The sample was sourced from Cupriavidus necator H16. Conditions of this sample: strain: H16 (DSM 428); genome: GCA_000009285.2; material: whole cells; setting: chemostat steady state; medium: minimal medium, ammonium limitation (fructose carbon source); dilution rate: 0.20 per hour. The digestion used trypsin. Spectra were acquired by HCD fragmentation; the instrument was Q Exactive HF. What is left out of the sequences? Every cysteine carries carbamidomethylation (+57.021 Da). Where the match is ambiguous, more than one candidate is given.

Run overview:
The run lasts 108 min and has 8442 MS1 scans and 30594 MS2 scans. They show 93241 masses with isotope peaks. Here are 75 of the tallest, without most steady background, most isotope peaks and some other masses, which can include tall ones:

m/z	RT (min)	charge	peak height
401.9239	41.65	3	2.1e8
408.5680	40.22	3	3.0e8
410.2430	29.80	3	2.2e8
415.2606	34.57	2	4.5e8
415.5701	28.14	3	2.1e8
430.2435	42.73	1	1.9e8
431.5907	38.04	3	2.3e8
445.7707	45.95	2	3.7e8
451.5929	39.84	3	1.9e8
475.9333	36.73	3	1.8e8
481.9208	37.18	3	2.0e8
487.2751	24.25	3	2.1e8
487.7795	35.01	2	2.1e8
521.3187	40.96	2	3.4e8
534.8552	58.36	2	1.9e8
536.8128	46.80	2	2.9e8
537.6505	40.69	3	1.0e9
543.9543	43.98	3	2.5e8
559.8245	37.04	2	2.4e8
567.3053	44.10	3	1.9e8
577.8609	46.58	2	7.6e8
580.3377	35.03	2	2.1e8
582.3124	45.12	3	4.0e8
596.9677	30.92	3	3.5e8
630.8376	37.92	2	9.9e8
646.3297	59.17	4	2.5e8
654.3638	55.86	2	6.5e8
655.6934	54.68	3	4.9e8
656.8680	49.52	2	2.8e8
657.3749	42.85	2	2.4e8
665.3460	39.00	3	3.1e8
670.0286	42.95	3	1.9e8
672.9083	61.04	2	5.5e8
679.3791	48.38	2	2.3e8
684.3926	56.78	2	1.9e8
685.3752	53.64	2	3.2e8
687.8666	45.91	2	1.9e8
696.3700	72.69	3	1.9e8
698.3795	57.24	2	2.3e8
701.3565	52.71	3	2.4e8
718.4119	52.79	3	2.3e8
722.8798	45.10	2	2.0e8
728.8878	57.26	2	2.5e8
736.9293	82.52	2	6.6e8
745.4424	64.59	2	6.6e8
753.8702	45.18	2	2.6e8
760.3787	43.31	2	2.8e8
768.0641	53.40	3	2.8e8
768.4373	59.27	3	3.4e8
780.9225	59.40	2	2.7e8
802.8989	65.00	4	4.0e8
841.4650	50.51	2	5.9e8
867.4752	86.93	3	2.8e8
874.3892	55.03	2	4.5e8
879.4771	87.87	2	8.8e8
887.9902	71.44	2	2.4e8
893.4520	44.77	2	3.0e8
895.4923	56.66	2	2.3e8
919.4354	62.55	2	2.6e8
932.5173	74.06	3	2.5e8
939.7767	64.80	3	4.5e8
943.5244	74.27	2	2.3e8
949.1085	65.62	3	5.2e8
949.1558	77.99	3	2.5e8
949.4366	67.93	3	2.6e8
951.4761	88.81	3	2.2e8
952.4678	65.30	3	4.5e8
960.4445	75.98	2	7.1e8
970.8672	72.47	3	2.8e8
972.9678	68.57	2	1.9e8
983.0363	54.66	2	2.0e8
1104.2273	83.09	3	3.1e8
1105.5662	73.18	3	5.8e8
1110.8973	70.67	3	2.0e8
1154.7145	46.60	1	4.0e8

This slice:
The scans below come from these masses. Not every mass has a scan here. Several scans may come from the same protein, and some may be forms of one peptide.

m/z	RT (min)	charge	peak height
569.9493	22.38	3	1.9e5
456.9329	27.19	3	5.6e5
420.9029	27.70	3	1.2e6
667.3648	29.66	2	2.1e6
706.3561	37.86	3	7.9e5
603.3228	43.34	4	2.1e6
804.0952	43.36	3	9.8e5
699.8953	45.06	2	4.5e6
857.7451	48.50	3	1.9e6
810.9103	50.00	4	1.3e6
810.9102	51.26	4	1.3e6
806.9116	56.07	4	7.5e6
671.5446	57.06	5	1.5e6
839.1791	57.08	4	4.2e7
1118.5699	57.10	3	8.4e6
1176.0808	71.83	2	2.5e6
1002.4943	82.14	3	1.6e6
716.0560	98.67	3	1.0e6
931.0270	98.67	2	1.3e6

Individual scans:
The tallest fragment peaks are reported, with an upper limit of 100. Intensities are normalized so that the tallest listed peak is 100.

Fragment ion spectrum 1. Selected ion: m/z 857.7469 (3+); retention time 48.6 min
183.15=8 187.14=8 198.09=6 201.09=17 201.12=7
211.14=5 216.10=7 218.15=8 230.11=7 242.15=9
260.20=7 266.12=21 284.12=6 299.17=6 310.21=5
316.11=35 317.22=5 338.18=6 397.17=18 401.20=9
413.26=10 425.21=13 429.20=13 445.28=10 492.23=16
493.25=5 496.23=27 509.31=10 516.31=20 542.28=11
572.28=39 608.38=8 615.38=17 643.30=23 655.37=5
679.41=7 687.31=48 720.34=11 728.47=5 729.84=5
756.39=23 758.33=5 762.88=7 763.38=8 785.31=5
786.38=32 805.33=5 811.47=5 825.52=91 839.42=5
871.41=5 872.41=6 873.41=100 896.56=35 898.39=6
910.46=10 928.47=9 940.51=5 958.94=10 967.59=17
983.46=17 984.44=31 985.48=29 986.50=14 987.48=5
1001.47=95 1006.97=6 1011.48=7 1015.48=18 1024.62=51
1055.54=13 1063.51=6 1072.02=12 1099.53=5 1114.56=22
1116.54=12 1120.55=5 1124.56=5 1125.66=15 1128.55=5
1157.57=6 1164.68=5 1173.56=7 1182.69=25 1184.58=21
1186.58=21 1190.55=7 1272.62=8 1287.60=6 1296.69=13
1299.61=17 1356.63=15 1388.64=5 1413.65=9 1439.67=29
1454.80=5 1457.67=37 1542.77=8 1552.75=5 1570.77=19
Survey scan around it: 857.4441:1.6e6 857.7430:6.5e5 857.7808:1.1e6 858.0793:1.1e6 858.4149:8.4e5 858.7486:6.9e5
Match: AEDLLIREDEN[Deamidated]GTIQSVDFSYR - 99%
Peak labels: y2 = 338.18, y3 = 425.21, y4 = 572.28, y5 = 687.31, y6 = 786.38, y7 = 873.41, y8 = 1001.47, y9 = 1114.56, y11 = 1272.62, y16^2 = 958.94, y17^2 = 1015.48, y18^2 = 1072.02, y19^2 = 1128.55, b2 = 201.09, b3 = 316.11, b4 = 429.20, b5 = 542.28, b6 = 655.37, b7 = 811.47, b8 = 940.51, b9 = 1055.54, b10 = 1184.58, b11 = 1299.61, b12 = 1356.63, b13 = 1457.67, b14 = 1570.77, y8-H2O = 983.46, y8-NH3 = 984.44, y8-H2O^2 = 492.23, y17-NH3^2 = 1006.97, y18-NH3^2 = 1063.51, b13-H2O = 1439.67, b13-H2O^2 = 720.34, b14-H2O = 1552.75, b21-NH3^2 = 1190.55, a4 = 401.20, a14 = 1542.77, int QS-H2O = 198.09, int QS = 216.10, int IQ = 242.15

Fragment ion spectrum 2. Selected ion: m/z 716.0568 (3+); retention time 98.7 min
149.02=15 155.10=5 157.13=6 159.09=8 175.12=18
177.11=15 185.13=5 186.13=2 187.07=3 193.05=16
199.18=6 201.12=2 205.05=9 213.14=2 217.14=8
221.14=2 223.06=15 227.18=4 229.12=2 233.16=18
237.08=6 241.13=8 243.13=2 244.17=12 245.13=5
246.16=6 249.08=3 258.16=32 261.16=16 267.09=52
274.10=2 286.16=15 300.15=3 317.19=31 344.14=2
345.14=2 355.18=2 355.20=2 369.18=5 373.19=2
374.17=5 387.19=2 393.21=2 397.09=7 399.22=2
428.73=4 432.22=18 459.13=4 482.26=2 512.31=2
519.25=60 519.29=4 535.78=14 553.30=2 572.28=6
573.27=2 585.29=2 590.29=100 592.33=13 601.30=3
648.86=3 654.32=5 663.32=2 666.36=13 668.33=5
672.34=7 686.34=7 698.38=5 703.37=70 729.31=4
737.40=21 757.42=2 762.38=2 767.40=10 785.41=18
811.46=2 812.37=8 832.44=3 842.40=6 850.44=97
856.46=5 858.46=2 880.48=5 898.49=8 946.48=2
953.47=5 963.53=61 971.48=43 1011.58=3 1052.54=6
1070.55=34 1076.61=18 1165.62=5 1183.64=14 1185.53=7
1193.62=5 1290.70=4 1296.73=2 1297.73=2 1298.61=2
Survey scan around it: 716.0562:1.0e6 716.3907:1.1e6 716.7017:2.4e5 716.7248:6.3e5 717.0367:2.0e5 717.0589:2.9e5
Match: WVSLDALADVILFLASDAAR - 98%
Peak labels: y1 = 175.12, y2 = 246.16, y3 = 317.19, y4 = 432.22, y5 = 519.25, y6 = 590.29, y7 = 703.37, y8 = 850.44, y9 = 963.53, y9^2 = 482.26, y10 = 1076.61, y12 = 1290.70, b2 = 286.16, b3 = 373.19, b5 = 601.30, b6 = 672.34, b7 = 785.41, b8 = 856.46, b9 = 971.48, b10 = 1070.55, b11 = 1183.64, b12 = 1296.73, y6-H2O = 572.28, y7-NH3 = 686.34, y8-H2O = 832.44, b3-H2O = 355.18, b6-H2O = 654.32, b7-H2O = 767.40, b9-H2O = 953.47, b10-H2O = 1052.54, b11-H2O = 1165.62, a2 = 258.16, int AL-CO = 157.13, int AL = 185.13, int DA = 187.07, int IL-CO = 199.18, int SL = 201.12, int IL = 227.18, int LD = 229.12, int LF-CO = 233.16, int LF = 261.16, int ASD = 274.10, int LDA = 300.15, int ASDA = 345.14, int SLDA = 387.19, int LADV = 399.22, imm(W) = 159.09, b12 iso1 = 1297.73

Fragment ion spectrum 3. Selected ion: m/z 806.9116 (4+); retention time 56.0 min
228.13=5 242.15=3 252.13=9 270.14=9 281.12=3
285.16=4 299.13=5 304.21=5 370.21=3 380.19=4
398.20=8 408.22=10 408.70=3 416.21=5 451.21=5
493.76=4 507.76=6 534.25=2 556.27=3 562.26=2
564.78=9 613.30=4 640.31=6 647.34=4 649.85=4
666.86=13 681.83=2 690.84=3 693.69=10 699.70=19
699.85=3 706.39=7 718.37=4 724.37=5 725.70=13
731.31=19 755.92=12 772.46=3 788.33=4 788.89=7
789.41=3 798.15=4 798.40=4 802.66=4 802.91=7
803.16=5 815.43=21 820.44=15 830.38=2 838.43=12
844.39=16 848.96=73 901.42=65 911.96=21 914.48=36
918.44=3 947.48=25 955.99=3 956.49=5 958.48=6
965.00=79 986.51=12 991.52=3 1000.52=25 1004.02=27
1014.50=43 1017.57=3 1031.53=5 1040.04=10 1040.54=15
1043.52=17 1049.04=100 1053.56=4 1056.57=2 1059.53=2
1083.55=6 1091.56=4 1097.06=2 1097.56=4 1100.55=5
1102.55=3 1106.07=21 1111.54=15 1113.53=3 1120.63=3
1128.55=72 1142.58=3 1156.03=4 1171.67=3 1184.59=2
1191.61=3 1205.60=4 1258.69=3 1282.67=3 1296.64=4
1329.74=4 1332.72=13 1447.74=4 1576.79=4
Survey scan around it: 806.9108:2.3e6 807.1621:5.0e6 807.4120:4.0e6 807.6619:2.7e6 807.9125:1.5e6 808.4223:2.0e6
Match: AIRDCDLGLNPATMGEVIRVPMPALTEER - 99%
Peak labels: y4 = 534.25, y5 = 647.34, y6 = 718.37, y7 = 815.43, y7^2 = 408.22, y9 = 1043.52, y10 = 1142.58, y11^2 = 649.85, y12^2 = 706.39, y13^2 = 755.92, y14^2 = 820.44, y15^2 = 848.96, y16^2 = 914.48, y17^2 = 965.00, y18^2 = 1000.52, y19^2 = 1049.04, y19^3 = 699.70, y20^2 = 1106.07, b6 = 731.31, b7 = 844.39, b8 = 901.42, b8^2 = 451.21, b9 = 1014.50, b9^2 = 507.76, b10 = 1128.55, b10^2 = 564.78, b11^2 = 613.30, b12 = 1296.64, b20^2 = 1091.56, b22^2 = 1205.60, y7-NH3 = 798.40, y17-H2O^2 = 955.99, y17-NH3^2 = 956.49, y18-H2O^2 = 991.52, y19-H2O^2 = 1040.04, y19-NH3^2 = 1040.54, y20-H2O^2 = 1097.06, y20-NH3^2 = 1097.56, b10-NH3^2 = 556.27, b12-NH3^2 = 640.31, b13-NH3^2 = 690.84, a9 = 986.51, a10 = 1100.55, precursor-NH3^4 = 802.66, int LN = 228.13, int PAT-H2O = 252.13, int PAT = 270.14, int GLN = 285.16, precursor-NH3^4 iso1 = 802.91, precursor-NH3^4 iso2 = 803.16

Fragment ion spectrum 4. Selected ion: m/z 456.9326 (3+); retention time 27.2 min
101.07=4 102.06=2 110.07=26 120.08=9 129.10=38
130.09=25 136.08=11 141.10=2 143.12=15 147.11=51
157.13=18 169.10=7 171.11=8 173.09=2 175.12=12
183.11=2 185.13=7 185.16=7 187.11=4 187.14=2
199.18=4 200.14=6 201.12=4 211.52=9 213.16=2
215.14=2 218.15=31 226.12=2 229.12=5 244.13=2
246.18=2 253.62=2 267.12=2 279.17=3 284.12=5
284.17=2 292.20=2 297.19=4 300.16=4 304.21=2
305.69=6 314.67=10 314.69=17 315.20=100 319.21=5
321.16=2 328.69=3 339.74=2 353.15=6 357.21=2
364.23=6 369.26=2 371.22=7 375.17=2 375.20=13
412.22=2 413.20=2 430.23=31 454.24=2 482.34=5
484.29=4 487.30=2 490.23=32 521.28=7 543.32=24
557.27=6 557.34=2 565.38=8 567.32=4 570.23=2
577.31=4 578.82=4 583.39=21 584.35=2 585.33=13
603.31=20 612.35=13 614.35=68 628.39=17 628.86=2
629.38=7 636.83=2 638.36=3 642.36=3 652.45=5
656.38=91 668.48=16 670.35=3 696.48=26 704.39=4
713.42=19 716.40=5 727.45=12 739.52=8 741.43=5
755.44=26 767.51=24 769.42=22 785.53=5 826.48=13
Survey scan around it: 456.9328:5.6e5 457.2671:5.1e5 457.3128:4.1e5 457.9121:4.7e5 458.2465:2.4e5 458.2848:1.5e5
Match: LVRDTAVAIDPAK - 99%
Peak labels: y1 = 147.11, y2 = 218.15, y3 = 315.20, y4 = 430.23, y5 = 543.32, y6 = 614.35, y7 = 713.42, y7^2 = 357.21, y11^2 = 578.82, b2 = 213.16, b3 = 369.26, b4 = 484.29, b5 = 585.33, b6 = 656.38, b6^2 = 328.69, b7 = 755.44, b8 = 826.48, y1-H2O = 129.10, y1-NH3 = 130.09, y2-H2O = 200.14, y2-NH3 = 201.12, y3-H2O = 297.19, y4-H2O = 412.22, y4-NH3 = 413.20, b5-H2O = 567.32, b5-H2O^2 = 284.17, b6-H2O = 638.36, a2 = 185.16, a5 = 557.34, a7 = 727.45, int PA-CO = 141.10, int AV-CO = 143.12, int AI-CO = 157.13, int PA = 169.10, int AV = 171.11, int TA = 173.09, int AI = 185.13, int ID = 229.12, int DPA = 284.12, int AID = 300.16

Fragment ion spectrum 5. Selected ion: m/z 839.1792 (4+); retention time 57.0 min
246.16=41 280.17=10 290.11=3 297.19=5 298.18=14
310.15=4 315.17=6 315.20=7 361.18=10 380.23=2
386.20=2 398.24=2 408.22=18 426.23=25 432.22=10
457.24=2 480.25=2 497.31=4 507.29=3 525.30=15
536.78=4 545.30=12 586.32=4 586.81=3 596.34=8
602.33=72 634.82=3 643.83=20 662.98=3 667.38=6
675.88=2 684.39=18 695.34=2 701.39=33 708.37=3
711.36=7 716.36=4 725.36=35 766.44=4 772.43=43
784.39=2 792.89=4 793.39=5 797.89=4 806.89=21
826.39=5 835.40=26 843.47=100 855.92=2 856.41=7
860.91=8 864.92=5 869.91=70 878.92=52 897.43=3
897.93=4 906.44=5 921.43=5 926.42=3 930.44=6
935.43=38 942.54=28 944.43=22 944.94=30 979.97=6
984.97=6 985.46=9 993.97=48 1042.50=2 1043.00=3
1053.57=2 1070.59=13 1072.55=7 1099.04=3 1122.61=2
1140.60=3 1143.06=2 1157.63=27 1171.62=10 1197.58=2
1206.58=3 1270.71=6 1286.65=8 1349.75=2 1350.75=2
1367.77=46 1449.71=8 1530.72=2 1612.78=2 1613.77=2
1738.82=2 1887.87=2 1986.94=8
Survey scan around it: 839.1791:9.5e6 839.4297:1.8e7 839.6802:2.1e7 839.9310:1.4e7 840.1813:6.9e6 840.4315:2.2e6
Match: AHTGLLDHVQVDYYGSMVPISQVAAVGLADAR - 99%
Peak labels: y2 = 246.16, y3 = 361.18, y4 = 432.22, y5 = 545.30, y6 = 602.33, y7 = 701.39, y8 = 772.43, y9 = 843.47, y10 = 942.54, y11 = 1070.59, y12 = 1157.63, y13 = 1270.71, y14 = 1367.77, y14^2 = 684.39, b3 = 310.15, b5 = 480.25, b7 = 708.37, b10 = 1072.55, b10^2 = 536.78, b11 = 1171.62, b11^2 = 586.32, b12 = 1286.65, b12^2 = 643.83, b13 = 1449.71, b13^2 = 725.36, b14 = 1612.78, b14^2 = 806.89, b15^2 = 835.40, b16^2 = 878.92, b17 = 1887.87, b17^2 = 944.43, b18 = 1986.94, b18^2 = 993.97, b18^3 = 662.98, b19^2 = 1042.50, b19^3 = 695.34, b20^2 = 1099.04, b22^2 = 1206.58, y11-NH3 = 1053.57, y12-NH3 = 1140.60, y14-H2O = 1349.75, y14-NH3 = 1350.75, y14-NH3^2 = 675.88, b12-H2O^2 = 634.82, b13-H2O^2 = 716.36, b14-H2O^2 = 797.89, b15-H2O^2 = 826.39, b16-H2O = 1738.82, b16-H2O^2 = 869.91, b17-H2O^2 = 935.43, b18-H2O^2 = 984.97, b18-NH3^2 = 985.46, b22-H2O^2 = 1197.58, int PIS-H2O = 280.17, int PIS = 298.18, int SQV = 315.17, int SQVA = 386.20, int PISQ = 426.23, int PISQV = 525.30, int PISQVA = 596.34, b17^2 iso1 = 944.94, b19^2 iso1 = 1043.00, b14 iso1 = 1613.77

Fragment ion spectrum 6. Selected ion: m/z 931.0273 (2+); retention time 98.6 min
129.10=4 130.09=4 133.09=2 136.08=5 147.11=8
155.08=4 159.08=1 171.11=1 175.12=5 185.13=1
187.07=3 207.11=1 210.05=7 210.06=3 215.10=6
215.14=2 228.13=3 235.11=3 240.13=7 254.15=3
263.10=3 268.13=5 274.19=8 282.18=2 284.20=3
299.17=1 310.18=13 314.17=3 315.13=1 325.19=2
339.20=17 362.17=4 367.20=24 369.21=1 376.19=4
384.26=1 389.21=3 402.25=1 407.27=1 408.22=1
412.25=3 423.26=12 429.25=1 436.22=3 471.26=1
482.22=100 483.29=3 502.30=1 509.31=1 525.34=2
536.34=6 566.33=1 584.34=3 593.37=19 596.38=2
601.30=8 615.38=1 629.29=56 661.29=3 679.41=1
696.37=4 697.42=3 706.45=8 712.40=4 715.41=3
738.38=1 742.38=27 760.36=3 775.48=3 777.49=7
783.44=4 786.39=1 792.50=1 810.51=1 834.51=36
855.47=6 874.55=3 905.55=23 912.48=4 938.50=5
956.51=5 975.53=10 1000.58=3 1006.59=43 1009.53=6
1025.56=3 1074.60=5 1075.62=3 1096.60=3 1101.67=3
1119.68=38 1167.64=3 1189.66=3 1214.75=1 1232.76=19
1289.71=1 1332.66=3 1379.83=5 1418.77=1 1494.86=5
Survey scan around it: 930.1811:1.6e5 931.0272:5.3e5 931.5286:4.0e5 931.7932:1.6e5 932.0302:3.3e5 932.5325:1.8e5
Match: [Gln->pyro-Glu]-QGVVDFLLTAGAIGLLYK - 99%
Peak labels: y1 = 147.11, y2 = 310.18, y3 = 423.26, y4 = 536.34, y5 = 593.37, y6 = 706.45, y7 = 777.49, y8 = 834.51, y9 = 905.55, y10 = 1006.59, y11 = 1119.68, y12 = 1232.76, y13 = 1379.83, y14 = 1494.86, b3 = 268.13, b4 = 367.20, b5 = 482.22, b6 = 629.29, b7 = 742.38, b8 = 855.47, b9 = 956.51, y1-H2O = 129.10, y1-NH3 = 130.09, y11-H2O = 1101.67, y12-H2O = 1214.75, b9-H2O = 938.50, b10-H2O = 1009.53, a3 = 240.13, a4 = 339.20, a6 = 601.30, int IG = 171.11, int AI = 185.13, int VD = 215.10, int LT = 215.14, int DF-CO = 235.11, int DF = 263.10, int IGL = 284.20, int GAIG = 299.17, int VVD = 314.17, int VDF = 362.17, int DFL = 376.19, imm(Y) = 136.08

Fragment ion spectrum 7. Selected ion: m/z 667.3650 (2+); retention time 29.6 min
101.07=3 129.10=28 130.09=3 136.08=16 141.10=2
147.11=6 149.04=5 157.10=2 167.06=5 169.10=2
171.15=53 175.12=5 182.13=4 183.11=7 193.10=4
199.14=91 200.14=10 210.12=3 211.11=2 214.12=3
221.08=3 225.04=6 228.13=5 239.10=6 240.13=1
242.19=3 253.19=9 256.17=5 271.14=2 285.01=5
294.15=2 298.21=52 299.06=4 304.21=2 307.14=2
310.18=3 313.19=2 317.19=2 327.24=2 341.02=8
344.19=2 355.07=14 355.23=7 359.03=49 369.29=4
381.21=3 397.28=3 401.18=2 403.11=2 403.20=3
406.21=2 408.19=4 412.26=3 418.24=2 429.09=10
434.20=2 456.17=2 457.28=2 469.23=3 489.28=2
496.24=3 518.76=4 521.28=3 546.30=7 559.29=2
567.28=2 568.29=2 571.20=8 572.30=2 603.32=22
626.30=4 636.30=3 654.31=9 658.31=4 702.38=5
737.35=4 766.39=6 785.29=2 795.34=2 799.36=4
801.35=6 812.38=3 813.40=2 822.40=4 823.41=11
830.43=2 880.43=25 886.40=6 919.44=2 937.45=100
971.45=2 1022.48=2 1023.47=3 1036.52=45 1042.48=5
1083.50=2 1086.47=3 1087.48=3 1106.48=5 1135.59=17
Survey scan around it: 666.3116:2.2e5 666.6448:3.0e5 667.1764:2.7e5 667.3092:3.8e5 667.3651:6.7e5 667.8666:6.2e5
Match: VVVVGGGYGGATAAR - 99%
Peak labels: y1 = 175.12, y3 = 317.19, y4 = 418.24, y5 = 489.28, y6 = 546.30, y7 = 603.32, y8 = 766.39, y9 = 823.41, y10 = 880.43, y11 = 937.45, y11^2 = 469.23, y12 = 1036.52, y12^2 = 518.76, y13 = 1135.59, y13^2 = 568.29, b2 = 199.14, b3 = 298.21, b4 = 397.28, y9-H2O^2 = 403.20, y11-H2O = 919.44, y13-H2O^2 = 559.29, a2 = 171.15, a4 = 369.29, int VG-CO = 129.10, int VG = 157.10, int VGG = 214.12, int VVG = 256.17, int VGGG = 271.14, int VVGG = 313.19, int VVVG = 355.23, imm(Y) = 136.08
Another precursor seems to contribute: QVGYSYDINM[Oxidation]K/2 at m/z 667.31, with y1 = 147.11, b2 = 228.13, y2 = 294.15, y3 = 408.19, y4 = 521.28, y5 = 636.30, y6 = 799.36, y7 = 886.40, y9 = 1106.48

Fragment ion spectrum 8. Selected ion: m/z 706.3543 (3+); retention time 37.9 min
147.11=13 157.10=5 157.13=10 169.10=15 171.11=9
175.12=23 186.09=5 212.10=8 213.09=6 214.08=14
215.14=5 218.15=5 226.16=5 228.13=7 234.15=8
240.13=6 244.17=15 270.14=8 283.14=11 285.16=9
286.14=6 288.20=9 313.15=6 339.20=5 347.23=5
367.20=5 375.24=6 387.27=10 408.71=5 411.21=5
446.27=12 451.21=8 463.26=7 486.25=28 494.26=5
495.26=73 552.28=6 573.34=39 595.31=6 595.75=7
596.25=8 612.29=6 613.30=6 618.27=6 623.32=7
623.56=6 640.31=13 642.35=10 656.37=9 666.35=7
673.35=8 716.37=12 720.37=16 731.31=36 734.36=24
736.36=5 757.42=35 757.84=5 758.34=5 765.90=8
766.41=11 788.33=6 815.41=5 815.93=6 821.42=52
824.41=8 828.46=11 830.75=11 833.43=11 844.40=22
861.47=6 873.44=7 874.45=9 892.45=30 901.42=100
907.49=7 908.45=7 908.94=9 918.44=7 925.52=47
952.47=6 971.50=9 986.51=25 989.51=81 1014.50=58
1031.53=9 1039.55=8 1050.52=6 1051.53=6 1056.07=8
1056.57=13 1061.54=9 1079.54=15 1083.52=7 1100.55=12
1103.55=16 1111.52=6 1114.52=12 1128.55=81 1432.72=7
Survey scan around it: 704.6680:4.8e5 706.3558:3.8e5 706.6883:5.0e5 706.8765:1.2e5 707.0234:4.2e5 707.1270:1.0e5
Against scan 3, the neutral mass is about 1107.58 Da lighter. The peaks in common include that scan's b6, b7, b8, b8^2, b9, b10 and b11^2. Moved by the same mass, divided by the ion's charge: scan 3's y17^2 to 411.21 (y7^2 here), y19^2 to 495.26 (y9^2 here), y20^2 to 552.28 (y10^2 here).
Match: AIRDCDLGLNPATM[Oxidation]GEVIR - 99%
Peak labels: y1 = 175.12, y2 = 288.20, y3 = 387.27, y5 = 573.34, y6 = 720.37, y7 = 821.42, y7^2 = 411.21, y8 = 892.45, y9 = 989.51, y9^2 = 495.26, y10 = 1103.55, y10^2 = 552.28, b6 = 731.31, b7 = 844.40, b8 = 901.42, b8^2 = 451.21, b9 = 1014.50, b10 = 1128.55, b11^2 = 613.30, y6-CH4SO = 656.37, y7-CH4SO = 757.42, y8-CH4SO = 828.46, y8-H2O = 874.45, y9-CH4SO = 925.52, y9-H2O = 971.50, y9-CH4SO^2 = 463.26, y9-H2O^2 = 486.25, y10-CH4SO = 1039.55, b10-NH3 = 1111.52, b12-NH3^2 = 640.31, a2 = 157.13, a9 = 986.51, a10 = 1100.55, int PA = 169.10, int LG = 171.11, int NP = 212.10, int LN = 228.13, int PAT = 270.14, int NPA = 283.14, int GLN = 285.16, int DLG = 286.14

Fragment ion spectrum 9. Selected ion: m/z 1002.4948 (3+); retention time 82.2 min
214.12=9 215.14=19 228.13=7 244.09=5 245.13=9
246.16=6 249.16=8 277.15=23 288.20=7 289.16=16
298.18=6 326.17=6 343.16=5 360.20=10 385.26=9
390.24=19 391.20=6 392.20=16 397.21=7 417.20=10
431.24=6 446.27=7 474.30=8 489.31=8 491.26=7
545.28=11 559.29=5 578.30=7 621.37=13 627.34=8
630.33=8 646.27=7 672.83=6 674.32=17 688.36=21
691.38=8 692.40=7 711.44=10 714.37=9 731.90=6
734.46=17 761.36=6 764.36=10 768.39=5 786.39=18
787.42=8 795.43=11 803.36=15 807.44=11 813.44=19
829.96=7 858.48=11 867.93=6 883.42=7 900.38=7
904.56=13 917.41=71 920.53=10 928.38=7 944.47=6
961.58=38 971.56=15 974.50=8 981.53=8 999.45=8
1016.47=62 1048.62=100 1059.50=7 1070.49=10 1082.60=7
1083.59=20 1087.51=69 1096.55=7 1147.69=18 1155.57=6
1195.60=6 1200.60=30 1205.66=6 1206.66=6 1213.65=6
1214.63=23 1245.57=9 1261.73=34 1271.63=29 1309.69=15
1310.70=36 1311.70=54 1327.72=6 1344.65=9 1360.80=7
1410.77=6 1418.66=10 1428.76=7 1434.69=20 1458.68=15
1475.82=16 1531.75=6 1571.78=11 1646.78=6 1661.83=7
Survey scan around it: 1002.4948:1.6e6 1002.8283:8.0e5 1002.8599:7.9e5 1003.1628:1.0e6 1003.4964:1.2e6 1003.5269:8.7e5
Match: TLSDPLSVMDWVNLYAIAVNEENAAGGR - 99%
Peak labels: y3 = 289.16, y4 = 360.20, y5 = 431.24, y6 = 545.28, y7 = 674.32, y8 = 803.36, y9 = 917.41, y10 = 1016.47, y11 = 1087.51, y12 = 1200.60, y13 = 1271.63, y14 = 1434.69, y16 = 1661.83, b2 = 215.14, b4 = 417.20, b6 = 627.34, b7 = 714.37, b8 = 813.44, b9 = 944.47, b10 = 1059.50, b12 = 1344.65, b14 = 1571.78, y9-NH3 = 900.38, y10-NH3 = 999.45, y11-NH3 = 1070.49, b8-H2O = 795.43, int PLS = 298.18, int DPL = 326.17, int VNE = 343.16, int NLY = 391.20
Another precursor seems to contribute: YLLVCDPLDGSANIDVNVSGGIIFSVLR/3 at m/z 1002.86, with b2 = 277.15, y2 = 288.20, b3 = 390.24, y4 = 474.30, b4 = 489.31, y5 = 621.37, y6 = 734.46, b6 = 764.36, y8 = 904.56, y9 = 961.58, b8 = 974.50, y10 = 1048.62, y11 = 1147.69, y12 = 1261.73, y13 = 1360.80, b13 = 1418.66, y14 = 1475.82, b14 = 1531.75, b15 = 1646.78

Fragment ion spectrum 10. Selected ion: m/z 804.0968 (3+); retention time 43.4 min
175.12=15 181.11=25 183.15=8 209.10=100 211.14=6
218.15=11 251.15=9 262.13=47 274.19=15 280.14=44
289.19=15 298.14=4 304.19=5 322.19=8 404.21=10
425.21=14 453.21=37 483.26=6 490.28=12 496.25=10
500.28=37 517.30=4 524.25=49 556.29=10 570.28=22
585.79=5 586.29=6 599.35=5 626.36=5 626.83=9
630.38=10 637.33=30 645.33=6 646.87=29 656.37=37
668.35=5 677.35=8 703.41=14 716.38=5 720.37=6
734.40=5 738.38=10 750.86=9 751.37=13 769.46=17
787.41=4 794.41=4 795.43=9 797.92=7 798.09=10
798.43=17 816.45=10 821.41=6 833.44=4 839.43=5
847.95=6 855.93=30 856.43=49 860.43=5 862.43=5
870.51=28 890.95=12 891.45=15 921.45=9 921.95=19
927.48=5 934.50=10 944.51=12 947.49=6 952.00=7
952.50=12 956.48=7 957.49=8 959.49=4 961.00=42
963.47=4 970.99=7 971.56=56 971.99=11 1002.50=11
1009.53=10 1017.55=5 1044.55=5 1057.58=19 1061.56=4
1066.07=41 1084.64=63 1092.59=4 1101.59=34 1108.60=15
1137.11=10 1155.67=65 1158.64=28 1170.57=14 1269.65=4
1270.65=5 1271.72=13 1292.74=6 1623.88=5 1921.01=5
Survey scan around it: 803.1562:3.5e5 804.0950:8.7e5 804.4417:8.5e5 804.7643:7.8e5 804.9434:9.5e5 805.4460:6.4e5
Match: HAAPLPEAGTGHLTLQADLLDAAK - 99%
Peak labels: y2 = 218.15, y3 = 289.19, y4 = 404.21, y5 = 517.30, y6 = 630.38, y8 = 816.45, y9 = 944.51, y10 = 1057.58, y11 = 1158.64, y12 = 1271.72, y16 = 1623.88, y17^2 = 847.95, y19 = 1921.01, y19^2 = 961.00, y20^2 = 1017.55, y21^2 = 1066.07, y22^2 = 1101.59, y23^2 = 1137.11, b2 = 209.10, b3 = 280.14, b5 = 490.28, b7 = 716.38, b8 = 787.41, b11 = 1002.50, b12^2 = 570.28, b13^2 = 626.83, b14^2 = 677.35, b16^2 = 797.92, b17^2 = 833.44, b18^2 = 890.95, b19^2 = 947.49, b21^2 = 1061.56, y19-H2O^2 = 952.00, y22-H2O^2 = 1092.59, b3-H2O = 262.13, b14-H2O^2 = 668.35, a2 = 181.11, precursor-H2O^3 = 798.09, precursor-NH3^3 = 798.43, int PL-CO = 183.15, int PL = 211.14, int HL = 251.15, int PEA = 298.14, b18^2 iso1 = 891.45, y19-H2O^2 iso1 = 952.50

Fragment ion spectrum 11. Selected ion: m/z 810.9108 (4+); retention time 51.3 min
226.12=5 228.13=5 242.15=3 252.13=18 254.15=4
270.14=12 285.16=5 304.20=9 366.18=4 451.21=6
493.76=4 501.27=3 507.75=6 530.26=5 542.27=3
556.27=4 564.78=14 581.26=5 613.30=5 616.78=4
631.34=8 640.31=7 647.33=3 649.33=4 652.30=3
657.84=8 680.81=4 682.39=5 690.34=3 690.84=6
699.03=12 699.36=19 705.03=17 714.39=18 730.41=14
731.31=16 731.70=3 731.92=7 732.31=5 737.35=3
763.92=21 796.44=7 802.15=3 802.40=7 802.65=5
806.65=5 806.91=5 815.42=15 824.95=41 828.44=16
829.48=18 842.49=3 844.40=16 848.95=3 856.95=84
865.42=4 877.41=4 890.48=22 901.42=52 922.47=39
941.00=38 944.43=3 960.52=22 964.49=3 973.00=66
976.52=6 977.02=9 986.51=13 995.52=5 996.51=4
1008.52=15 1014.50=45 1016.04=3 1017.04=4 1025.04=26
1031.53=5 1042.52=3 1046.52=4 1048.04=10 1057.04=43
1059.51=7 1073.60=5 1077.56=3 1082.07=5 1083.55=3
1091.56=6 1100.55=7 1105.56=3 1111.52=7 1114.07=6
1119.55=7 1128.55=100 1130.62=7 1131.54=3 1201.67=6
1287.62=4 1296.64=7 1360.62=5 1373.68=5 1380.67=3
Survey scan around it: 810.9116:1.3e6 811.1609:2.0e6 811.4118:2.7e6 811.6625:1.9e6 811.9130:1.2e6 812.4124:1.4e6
Against scan 3, this peptide measures about 16.00 Da heavier. The peaks in common include scan 3's b9^2, b10, b10^2, b11^2, b12, b20^2, y5 and y7. Moved by the same mass, divided by the ion's charge: scan 3's y9 to 1059.51, y11^2 to 657.84, y12^2 to 714.39, y13^2 to 763.92, y14^2 to 828.44.
Match: AIRDCDLGLNPATMGEVIRVPM[Oxidation]PALTEER - 99%
Peak labels: y5 = 647.33, y7 = 815.42, y9 = 1059.51, y9^2 = 530.26, y11^2 = 657.84, y12^2 = 714.39, y13^2 = 763.92, y14^2 = 828.44, y15^2 = 856.95, y16^2 = 922.47, y17^2 = 973.00, y18^2 = 1008.52, y19^2 = 1057.04, y19^3 = 705.03, y20^2 = 1114.07, b6 = 731.31, b7 = 844.40, b8 = 901.42, b8^2 = 451.21, b9 = 1014.50, b9^2 = 507.75, b10 = 1128.55, b10^2 = 564.78, b11^2 = 613.30, b12 = 1296.64, b20^2 = 1091.56, y9-CH4SO = 995.52, y11-NH3^2 = 649.33, y12-CH4SO^2 = 682.39, y13-CH4SO^2 = 731.92, y14-CH4SO^2 = 796.44, y15-CH4SO^2 = 824.95, y16-CH4SO^2 = 890.48, y17-CH4SO^2 = 941.00, y17-NH3^2 = 964.49, y18-CH4SO^2 = 976.52, y19-CH4SO^2 = 1025.04, y19-H2O^2 = 1048.04, y20-CH4SO^2 = 1082.07, b10-NH3 = 1111.52, b10-NH3^2 = 556.27, b12-NH3^2 = 640.31, b13-H2O^2 = 690.34, b13-NH3^2 = 690.84, a9 = 986.51, a10 = 1100.55, precursor-NH3^4 = 806.65, int LN = 228.13, int PAT-H2O = 252.13, int PAT = 270.14, int GLN = 285.16, precursor-NH3^4 iso1 = 806.91, y18-CH4SO^2 iso1 = 977.02

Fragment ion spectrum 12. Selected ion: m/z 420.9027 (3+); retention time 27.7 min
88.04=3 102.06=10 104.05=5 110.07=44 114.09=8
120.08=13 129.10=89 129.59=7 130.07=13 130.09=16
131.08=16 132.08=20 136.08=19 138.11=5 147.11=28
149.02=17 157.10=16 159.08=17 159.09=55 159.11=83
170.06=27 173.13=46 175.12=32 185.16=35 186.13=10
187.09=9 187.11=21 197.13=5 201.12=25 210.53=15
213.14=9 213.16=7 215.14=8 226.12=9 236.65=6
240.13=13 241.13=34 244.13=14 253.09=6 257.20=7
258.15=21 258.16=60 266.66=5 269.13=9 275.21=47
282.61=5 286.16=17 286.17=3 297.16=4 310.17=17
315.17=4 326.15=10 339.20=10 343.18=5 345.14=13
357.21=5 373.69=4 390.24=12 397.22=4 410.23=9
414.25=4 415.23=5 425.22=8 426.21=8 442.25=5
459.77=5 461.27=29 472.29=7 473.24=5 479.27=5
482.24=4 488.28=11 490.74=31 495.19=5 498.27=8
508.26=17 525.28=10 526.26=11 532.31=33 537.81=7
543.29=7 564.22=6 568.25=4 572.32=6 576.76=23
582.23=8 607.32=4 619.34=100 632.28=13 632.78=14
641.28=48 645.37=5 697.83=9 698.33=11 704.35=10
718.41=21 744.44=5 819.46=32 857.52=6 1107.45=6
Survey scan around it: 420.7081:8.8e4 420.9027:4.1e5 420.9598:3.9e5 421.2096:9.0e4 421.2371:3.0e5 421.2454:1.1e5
Match: WVGVTVSAADKK - 99%
Peak labels: y1 = 147.11, y2 = 275.21, y2^2 = 138.11, y3 = 390.24, y4 = 461.27, y5 = 532.31, y5^2 = 266.66, y6 = 619.34, y6^2 = 310.17, y7 = 718.41, y8 = 819.46, y8^2 = 410.23, y9^2 = 459.77, y10^2 = 488.28, y11^2 = 537.81, b2 = 286.16, b3 = 343.18, b4 = 442.25, b5 = 543.29, y1-H2O = 129.10, y1-NH3 = 130.09, y2-H2O = 257.20, y2-NH3^2 = 129.59, y3-NH3^2 = 187.11, y5-NH3^2 = 258.15, y10-H2O^2 = 479.27, b5-H2O = 525.28, a2 = 258.16, a4 = 414.25, precursor-NH3^3 = 415.23, int ADK = 315.17, int SAAD = 345.14, int VGVT = 357.21, imm(D) = 88.04, imm(W) = 159.09

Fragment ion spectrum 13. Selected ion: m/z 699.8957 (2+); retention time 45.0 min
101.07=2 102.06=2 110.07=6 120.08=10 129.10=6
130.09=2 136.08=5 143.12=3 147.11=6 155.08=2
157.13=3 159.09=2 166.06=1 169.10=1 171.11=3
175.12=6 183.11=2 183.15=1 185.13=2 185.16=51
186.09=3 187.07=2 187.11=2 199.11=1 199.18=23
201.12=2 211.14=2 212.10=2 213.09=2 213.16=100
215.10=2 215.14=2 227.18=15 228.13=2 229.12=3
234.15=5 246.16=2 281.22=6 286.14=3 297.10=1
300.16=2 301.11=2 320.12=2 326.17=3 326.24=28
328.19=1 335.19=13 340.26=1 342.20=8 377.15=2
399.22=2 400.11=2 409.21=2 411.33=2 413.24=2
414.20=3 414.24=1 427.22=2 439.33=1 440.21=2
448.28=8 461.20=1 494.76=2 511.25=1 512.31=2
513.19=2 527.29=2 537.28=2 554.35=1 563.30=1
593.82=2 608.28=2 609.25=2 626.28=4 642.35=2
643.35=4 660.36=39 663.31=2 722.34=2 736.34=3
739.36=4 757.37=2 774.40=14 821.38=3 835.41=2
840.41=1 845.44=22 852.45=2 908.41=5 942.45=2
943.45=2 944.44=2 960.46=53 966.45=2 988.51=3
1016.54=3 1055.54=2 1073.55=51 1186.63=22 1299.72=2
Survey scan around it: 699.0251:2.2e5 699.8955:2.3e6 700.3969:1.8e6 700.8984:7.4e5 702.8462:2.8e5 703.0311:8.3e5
Match: VLILDANPDITSK - 99%
Peak labels: y1 = 147.11, y2 = 234.15, y3 = 335.19, y4 = 448.28, y5 = 563.30, y6 = 660.36, y7 = 774.40, y8 = 845.44, y9 = 960.46, y10 = 1073.55, y10^2 = 537.28, y11 = 1186.63, y11^2 = 593.82, y12 = 1299.72, b2 = 213.16, b3 = 326.24, b4 = 439.33, b5 = 554.35, y1-H2O = 129.10, y1-NH3 = 130.09, y6-H2O = 642.35, y7-NH3 = 757.37, y9-H2O = 942.45, y9-NH3 = 943.45, y10-H2O = 1055.54, a2 = 185.16, a4 = 411.33, int AN = 186.09, int DA = 187.07, int LI-CO = 199.18, int LD-CO = 201.12, int NP = 212.10, int PD = 213.09, int IT = 215.14, int LI = 227.18, int LD = 229.12, int LDA = 300.16, int DAN = 301.11, int PDI = 326.17, int LIL = 340.26, int ILD = 342.20, int ILDA = 413.24, int LDAN = 414.20, int PDIT = 427.22, int NPDI = 440.21

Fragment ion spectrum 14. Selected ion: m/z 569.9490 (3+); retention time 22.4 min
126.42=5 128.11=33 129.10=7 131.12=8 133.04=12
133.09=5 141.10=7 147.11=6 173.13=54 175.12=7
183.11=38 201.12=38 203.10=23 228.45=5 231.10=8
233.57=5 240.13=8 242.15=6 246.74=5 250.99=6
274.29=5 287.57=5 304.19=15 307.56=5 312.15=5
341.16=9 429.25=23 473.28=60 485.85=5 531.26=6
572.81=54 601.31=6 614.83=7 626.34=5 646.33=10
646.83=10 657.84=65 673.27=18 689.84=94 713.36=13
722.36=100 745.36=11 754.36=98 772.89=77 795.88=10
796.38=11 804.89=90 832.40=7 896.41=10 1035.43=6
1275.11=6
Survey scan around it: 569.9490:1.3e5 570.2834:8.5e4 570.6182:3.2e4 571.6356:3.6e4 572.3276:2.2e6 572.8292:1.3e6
Match: VTESM[Oxidation]SAELRDQGIR - 99%
Peak labels: y1 = 175.12, y4 = 473.28, y7^2 = 429.25, y10^2 = 572.81, y11^2 = 646.33, y12^2 = 689.84, y13^2 = 754.36, y14^2 = 804.89, b2 = 201.12, y12-CH4SO^2 = 657.84, y13-CH4SO^2 = 722.36, y13-H2O^2 = 745.36, y14-CH4SO^2 = 772.89, y14-H2O^2 = 795.88, y14-NH3^2 = 796.38, b2-H2O = 183.11, b3-H2O = 312.15, a2 = 173.13, int TE-CO = 203.10, int TE = 231.10, y11^2 iso1 = 646.83

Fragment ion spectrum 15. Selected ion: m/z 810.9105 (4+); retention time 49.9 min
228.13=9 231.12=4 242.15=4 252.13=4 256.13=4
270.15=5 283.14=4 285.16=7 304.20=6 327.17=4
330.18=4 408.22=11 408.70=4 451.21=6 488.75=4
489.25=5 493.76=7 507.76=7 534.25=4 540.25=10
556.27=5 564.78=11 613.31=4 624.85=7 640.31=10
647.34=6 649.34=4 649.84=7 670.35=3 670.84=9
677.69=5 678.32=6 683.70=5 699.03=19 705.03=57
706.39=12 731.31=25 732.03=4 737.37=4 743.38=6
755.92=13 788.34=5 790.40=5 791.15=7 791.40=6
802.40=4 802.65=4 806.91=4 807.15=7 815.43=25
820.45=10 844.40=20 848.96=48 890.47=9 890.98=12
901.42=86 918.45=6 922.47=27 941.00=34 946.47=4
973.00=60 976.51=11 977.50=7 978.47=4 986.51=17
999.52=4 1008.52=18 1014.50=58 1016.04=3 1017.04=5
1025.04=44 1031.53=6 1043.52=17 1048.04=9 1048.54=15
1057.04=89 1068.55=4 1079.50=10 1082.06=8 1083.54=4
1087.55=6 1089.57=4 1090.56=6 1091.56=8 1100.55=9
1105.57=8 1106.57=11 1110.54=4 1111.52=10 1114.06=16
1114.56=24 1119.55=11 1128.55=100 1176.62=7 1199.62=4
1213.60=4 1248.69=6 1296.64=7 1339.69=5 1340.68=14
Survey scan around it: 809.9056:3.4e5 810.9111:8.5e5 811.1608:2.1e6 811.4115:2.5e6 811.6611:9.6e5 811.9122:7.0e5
The same precursor as scan 11. A modification may sit on another residue here, which would move the fragments between the two sites. Shared peaks include scan 11's y5, y7, y16^2, y17^2, y18^2, y19^2, y19^3 and y20^2.
Match: AIRDCDLGLNPATM[Oxidation]GEVIRVPMPALTEER - 99%
Peak labels: y4 = 534.25, y5 = 647.34, y7 = 815.43, y7^2 = 408.22, y8 = 946.47, y9 = 1043.52, y11^2 = 649.84, y12^2 = 706.39, y13^2 = 755.92, y14^2 = 820.45, y15^2 = 848.96, y16^2 = 922.47, y17^2 = 973.00, y18^2 = 1008.52, y19^2 = 1057.04, y19^3 = 705.03, y20^2 = 1114.06, b6 = 731.31, b7 = 844.40, b8 = 901.42, b8^2 = 451.21, b9 = 1014.50, b9^2 = 507.76, b10 = 1128.55, b10^2 = 564.78, b11^2 = 613.31, b12 = 1296.64, b22^2 = 1213.60, y16-CH4SO^2 = 890.47, y17-CH4SO^2 = 941.00, y18-CH4SO^2 = 976.51, y18-H2O^2 = 999.52, y19-CH4SO^2 = 1025.04, y19-H2O^2 = 1048.04, y20-CH4SO^2 = 1082.06, b10-H2O = 1110.54, b10-NH3 = 1111.52, b10-NH3^2 = 556.27, b12-NH3^2 = 640.31, a9 = 986.51, a10 = 1100.55, int LN = 228.13, int PAT-H2O = 252.13, int PAT = 270.15, int NPA = 283.14, int GLN = 285.16, y16-CH4SO^2 iso1 = 890.98, y19-H2O^2 iso1 = 1048.54, y20^2 iso1 = 1114.56

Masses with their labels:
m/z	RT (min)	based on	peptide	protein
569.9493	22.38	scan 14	VTESM[Oxidation]SAELRDQGIR	3-Oxoacyl-[acyl-carrier protein] reductase (Q0JY96)
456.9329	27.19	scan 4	LVRDTAVAIDPAK	hcaD
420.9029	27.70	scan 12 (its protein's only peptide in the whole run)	WVGVTVSAADKK	rfbC (rests on one peptide)
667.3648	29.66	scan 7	VVVVGGGYGGATAAR	hcaD
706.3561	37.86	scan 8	AIRDCDLGLNPATM[Oxidation]GEVIR	frr
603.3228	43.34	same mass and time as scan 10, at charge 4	HAAPLPEAGTGHLTLQADLLDAAK	3-Oxoacyl-[acyl-carrier protein] reductase (Q0JY96)
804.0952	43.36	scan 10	HAAPLPEAGTGHLTLQADLLDAAK	3-Oxoacyl-[acyl-carrier protein] reductase (Q0JY96)
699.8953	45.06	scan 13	VLILDANPDITSK	hcaD
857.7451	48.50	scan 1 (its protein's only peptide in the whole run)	AEDLLIREDEN[Deamidated]GTIQSVDFSYR	DUF4845 domain-containing protein (Q0K8N2) (rests on one peptide)
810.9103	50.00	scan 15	AIRDCDLGLNPATM[Oxidation]GEVIRVPMPALTEER	frr
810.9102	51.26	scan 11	AIRDCDLGLNPATMGEVIRVPM[Oxidation]PALTEER	frr
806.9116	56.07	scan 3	AIRDCDLGLNPATMGEVIRVPMPALTEER	frr
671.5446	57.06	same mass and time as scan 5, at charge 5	AHTGLLDHVQVDYYGSMVPISQVAAVGLADAR	frr
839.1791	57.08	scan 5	AHTGLLDHVQVDYYGSMVPISQVAAVGLADAR	frr
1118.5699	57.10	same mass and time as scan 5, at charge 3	AHTGLLDHVQVDYYGSMVPISQVAAVGLADAR	frr
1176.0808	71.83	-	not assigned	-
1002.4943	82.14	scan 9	TLSDPLSVMDWVNLYAIAVNEENAAGGR	sdaA
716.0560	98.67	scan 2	WVSLDALADVILFLASDAAR	3-Oxoacyl-[acyl-carrier protein] reductase (Q0JY96)
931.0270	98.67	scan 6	[Gln->pyro-Glu]-QGVVDFLLTAGAIGLLYK	sdaA

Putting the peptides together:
- Scans 2, 10 and 14: 3 peptides of 3-Oxoacyl-[acyl-carrier protein] reductase (H16_B2496, Q0JY96). These scans cover residues 38-61, 158-172 and 198-217 of its 230 residues.
- Scans 3, 5, 8, 11 and 15: 3 peptides of Ribosome-recycling factor (frr, Q0KA19). These scans cover residues 33-64 and 82-110 of its 186 residues.
- Scans 4, 7 and 13: 3 peptides of Flavocytochrome C (hcaD, Q0K5T8). These scans cover residues 31-45, 100-112 and 213-225 of its 421 residues.
- Scans 6 and 9: 2 peptides of L-serine dehydratase (sdaA, Q0K5P2). These scans cover residues 257-284 and 314-331 of its 458 residues.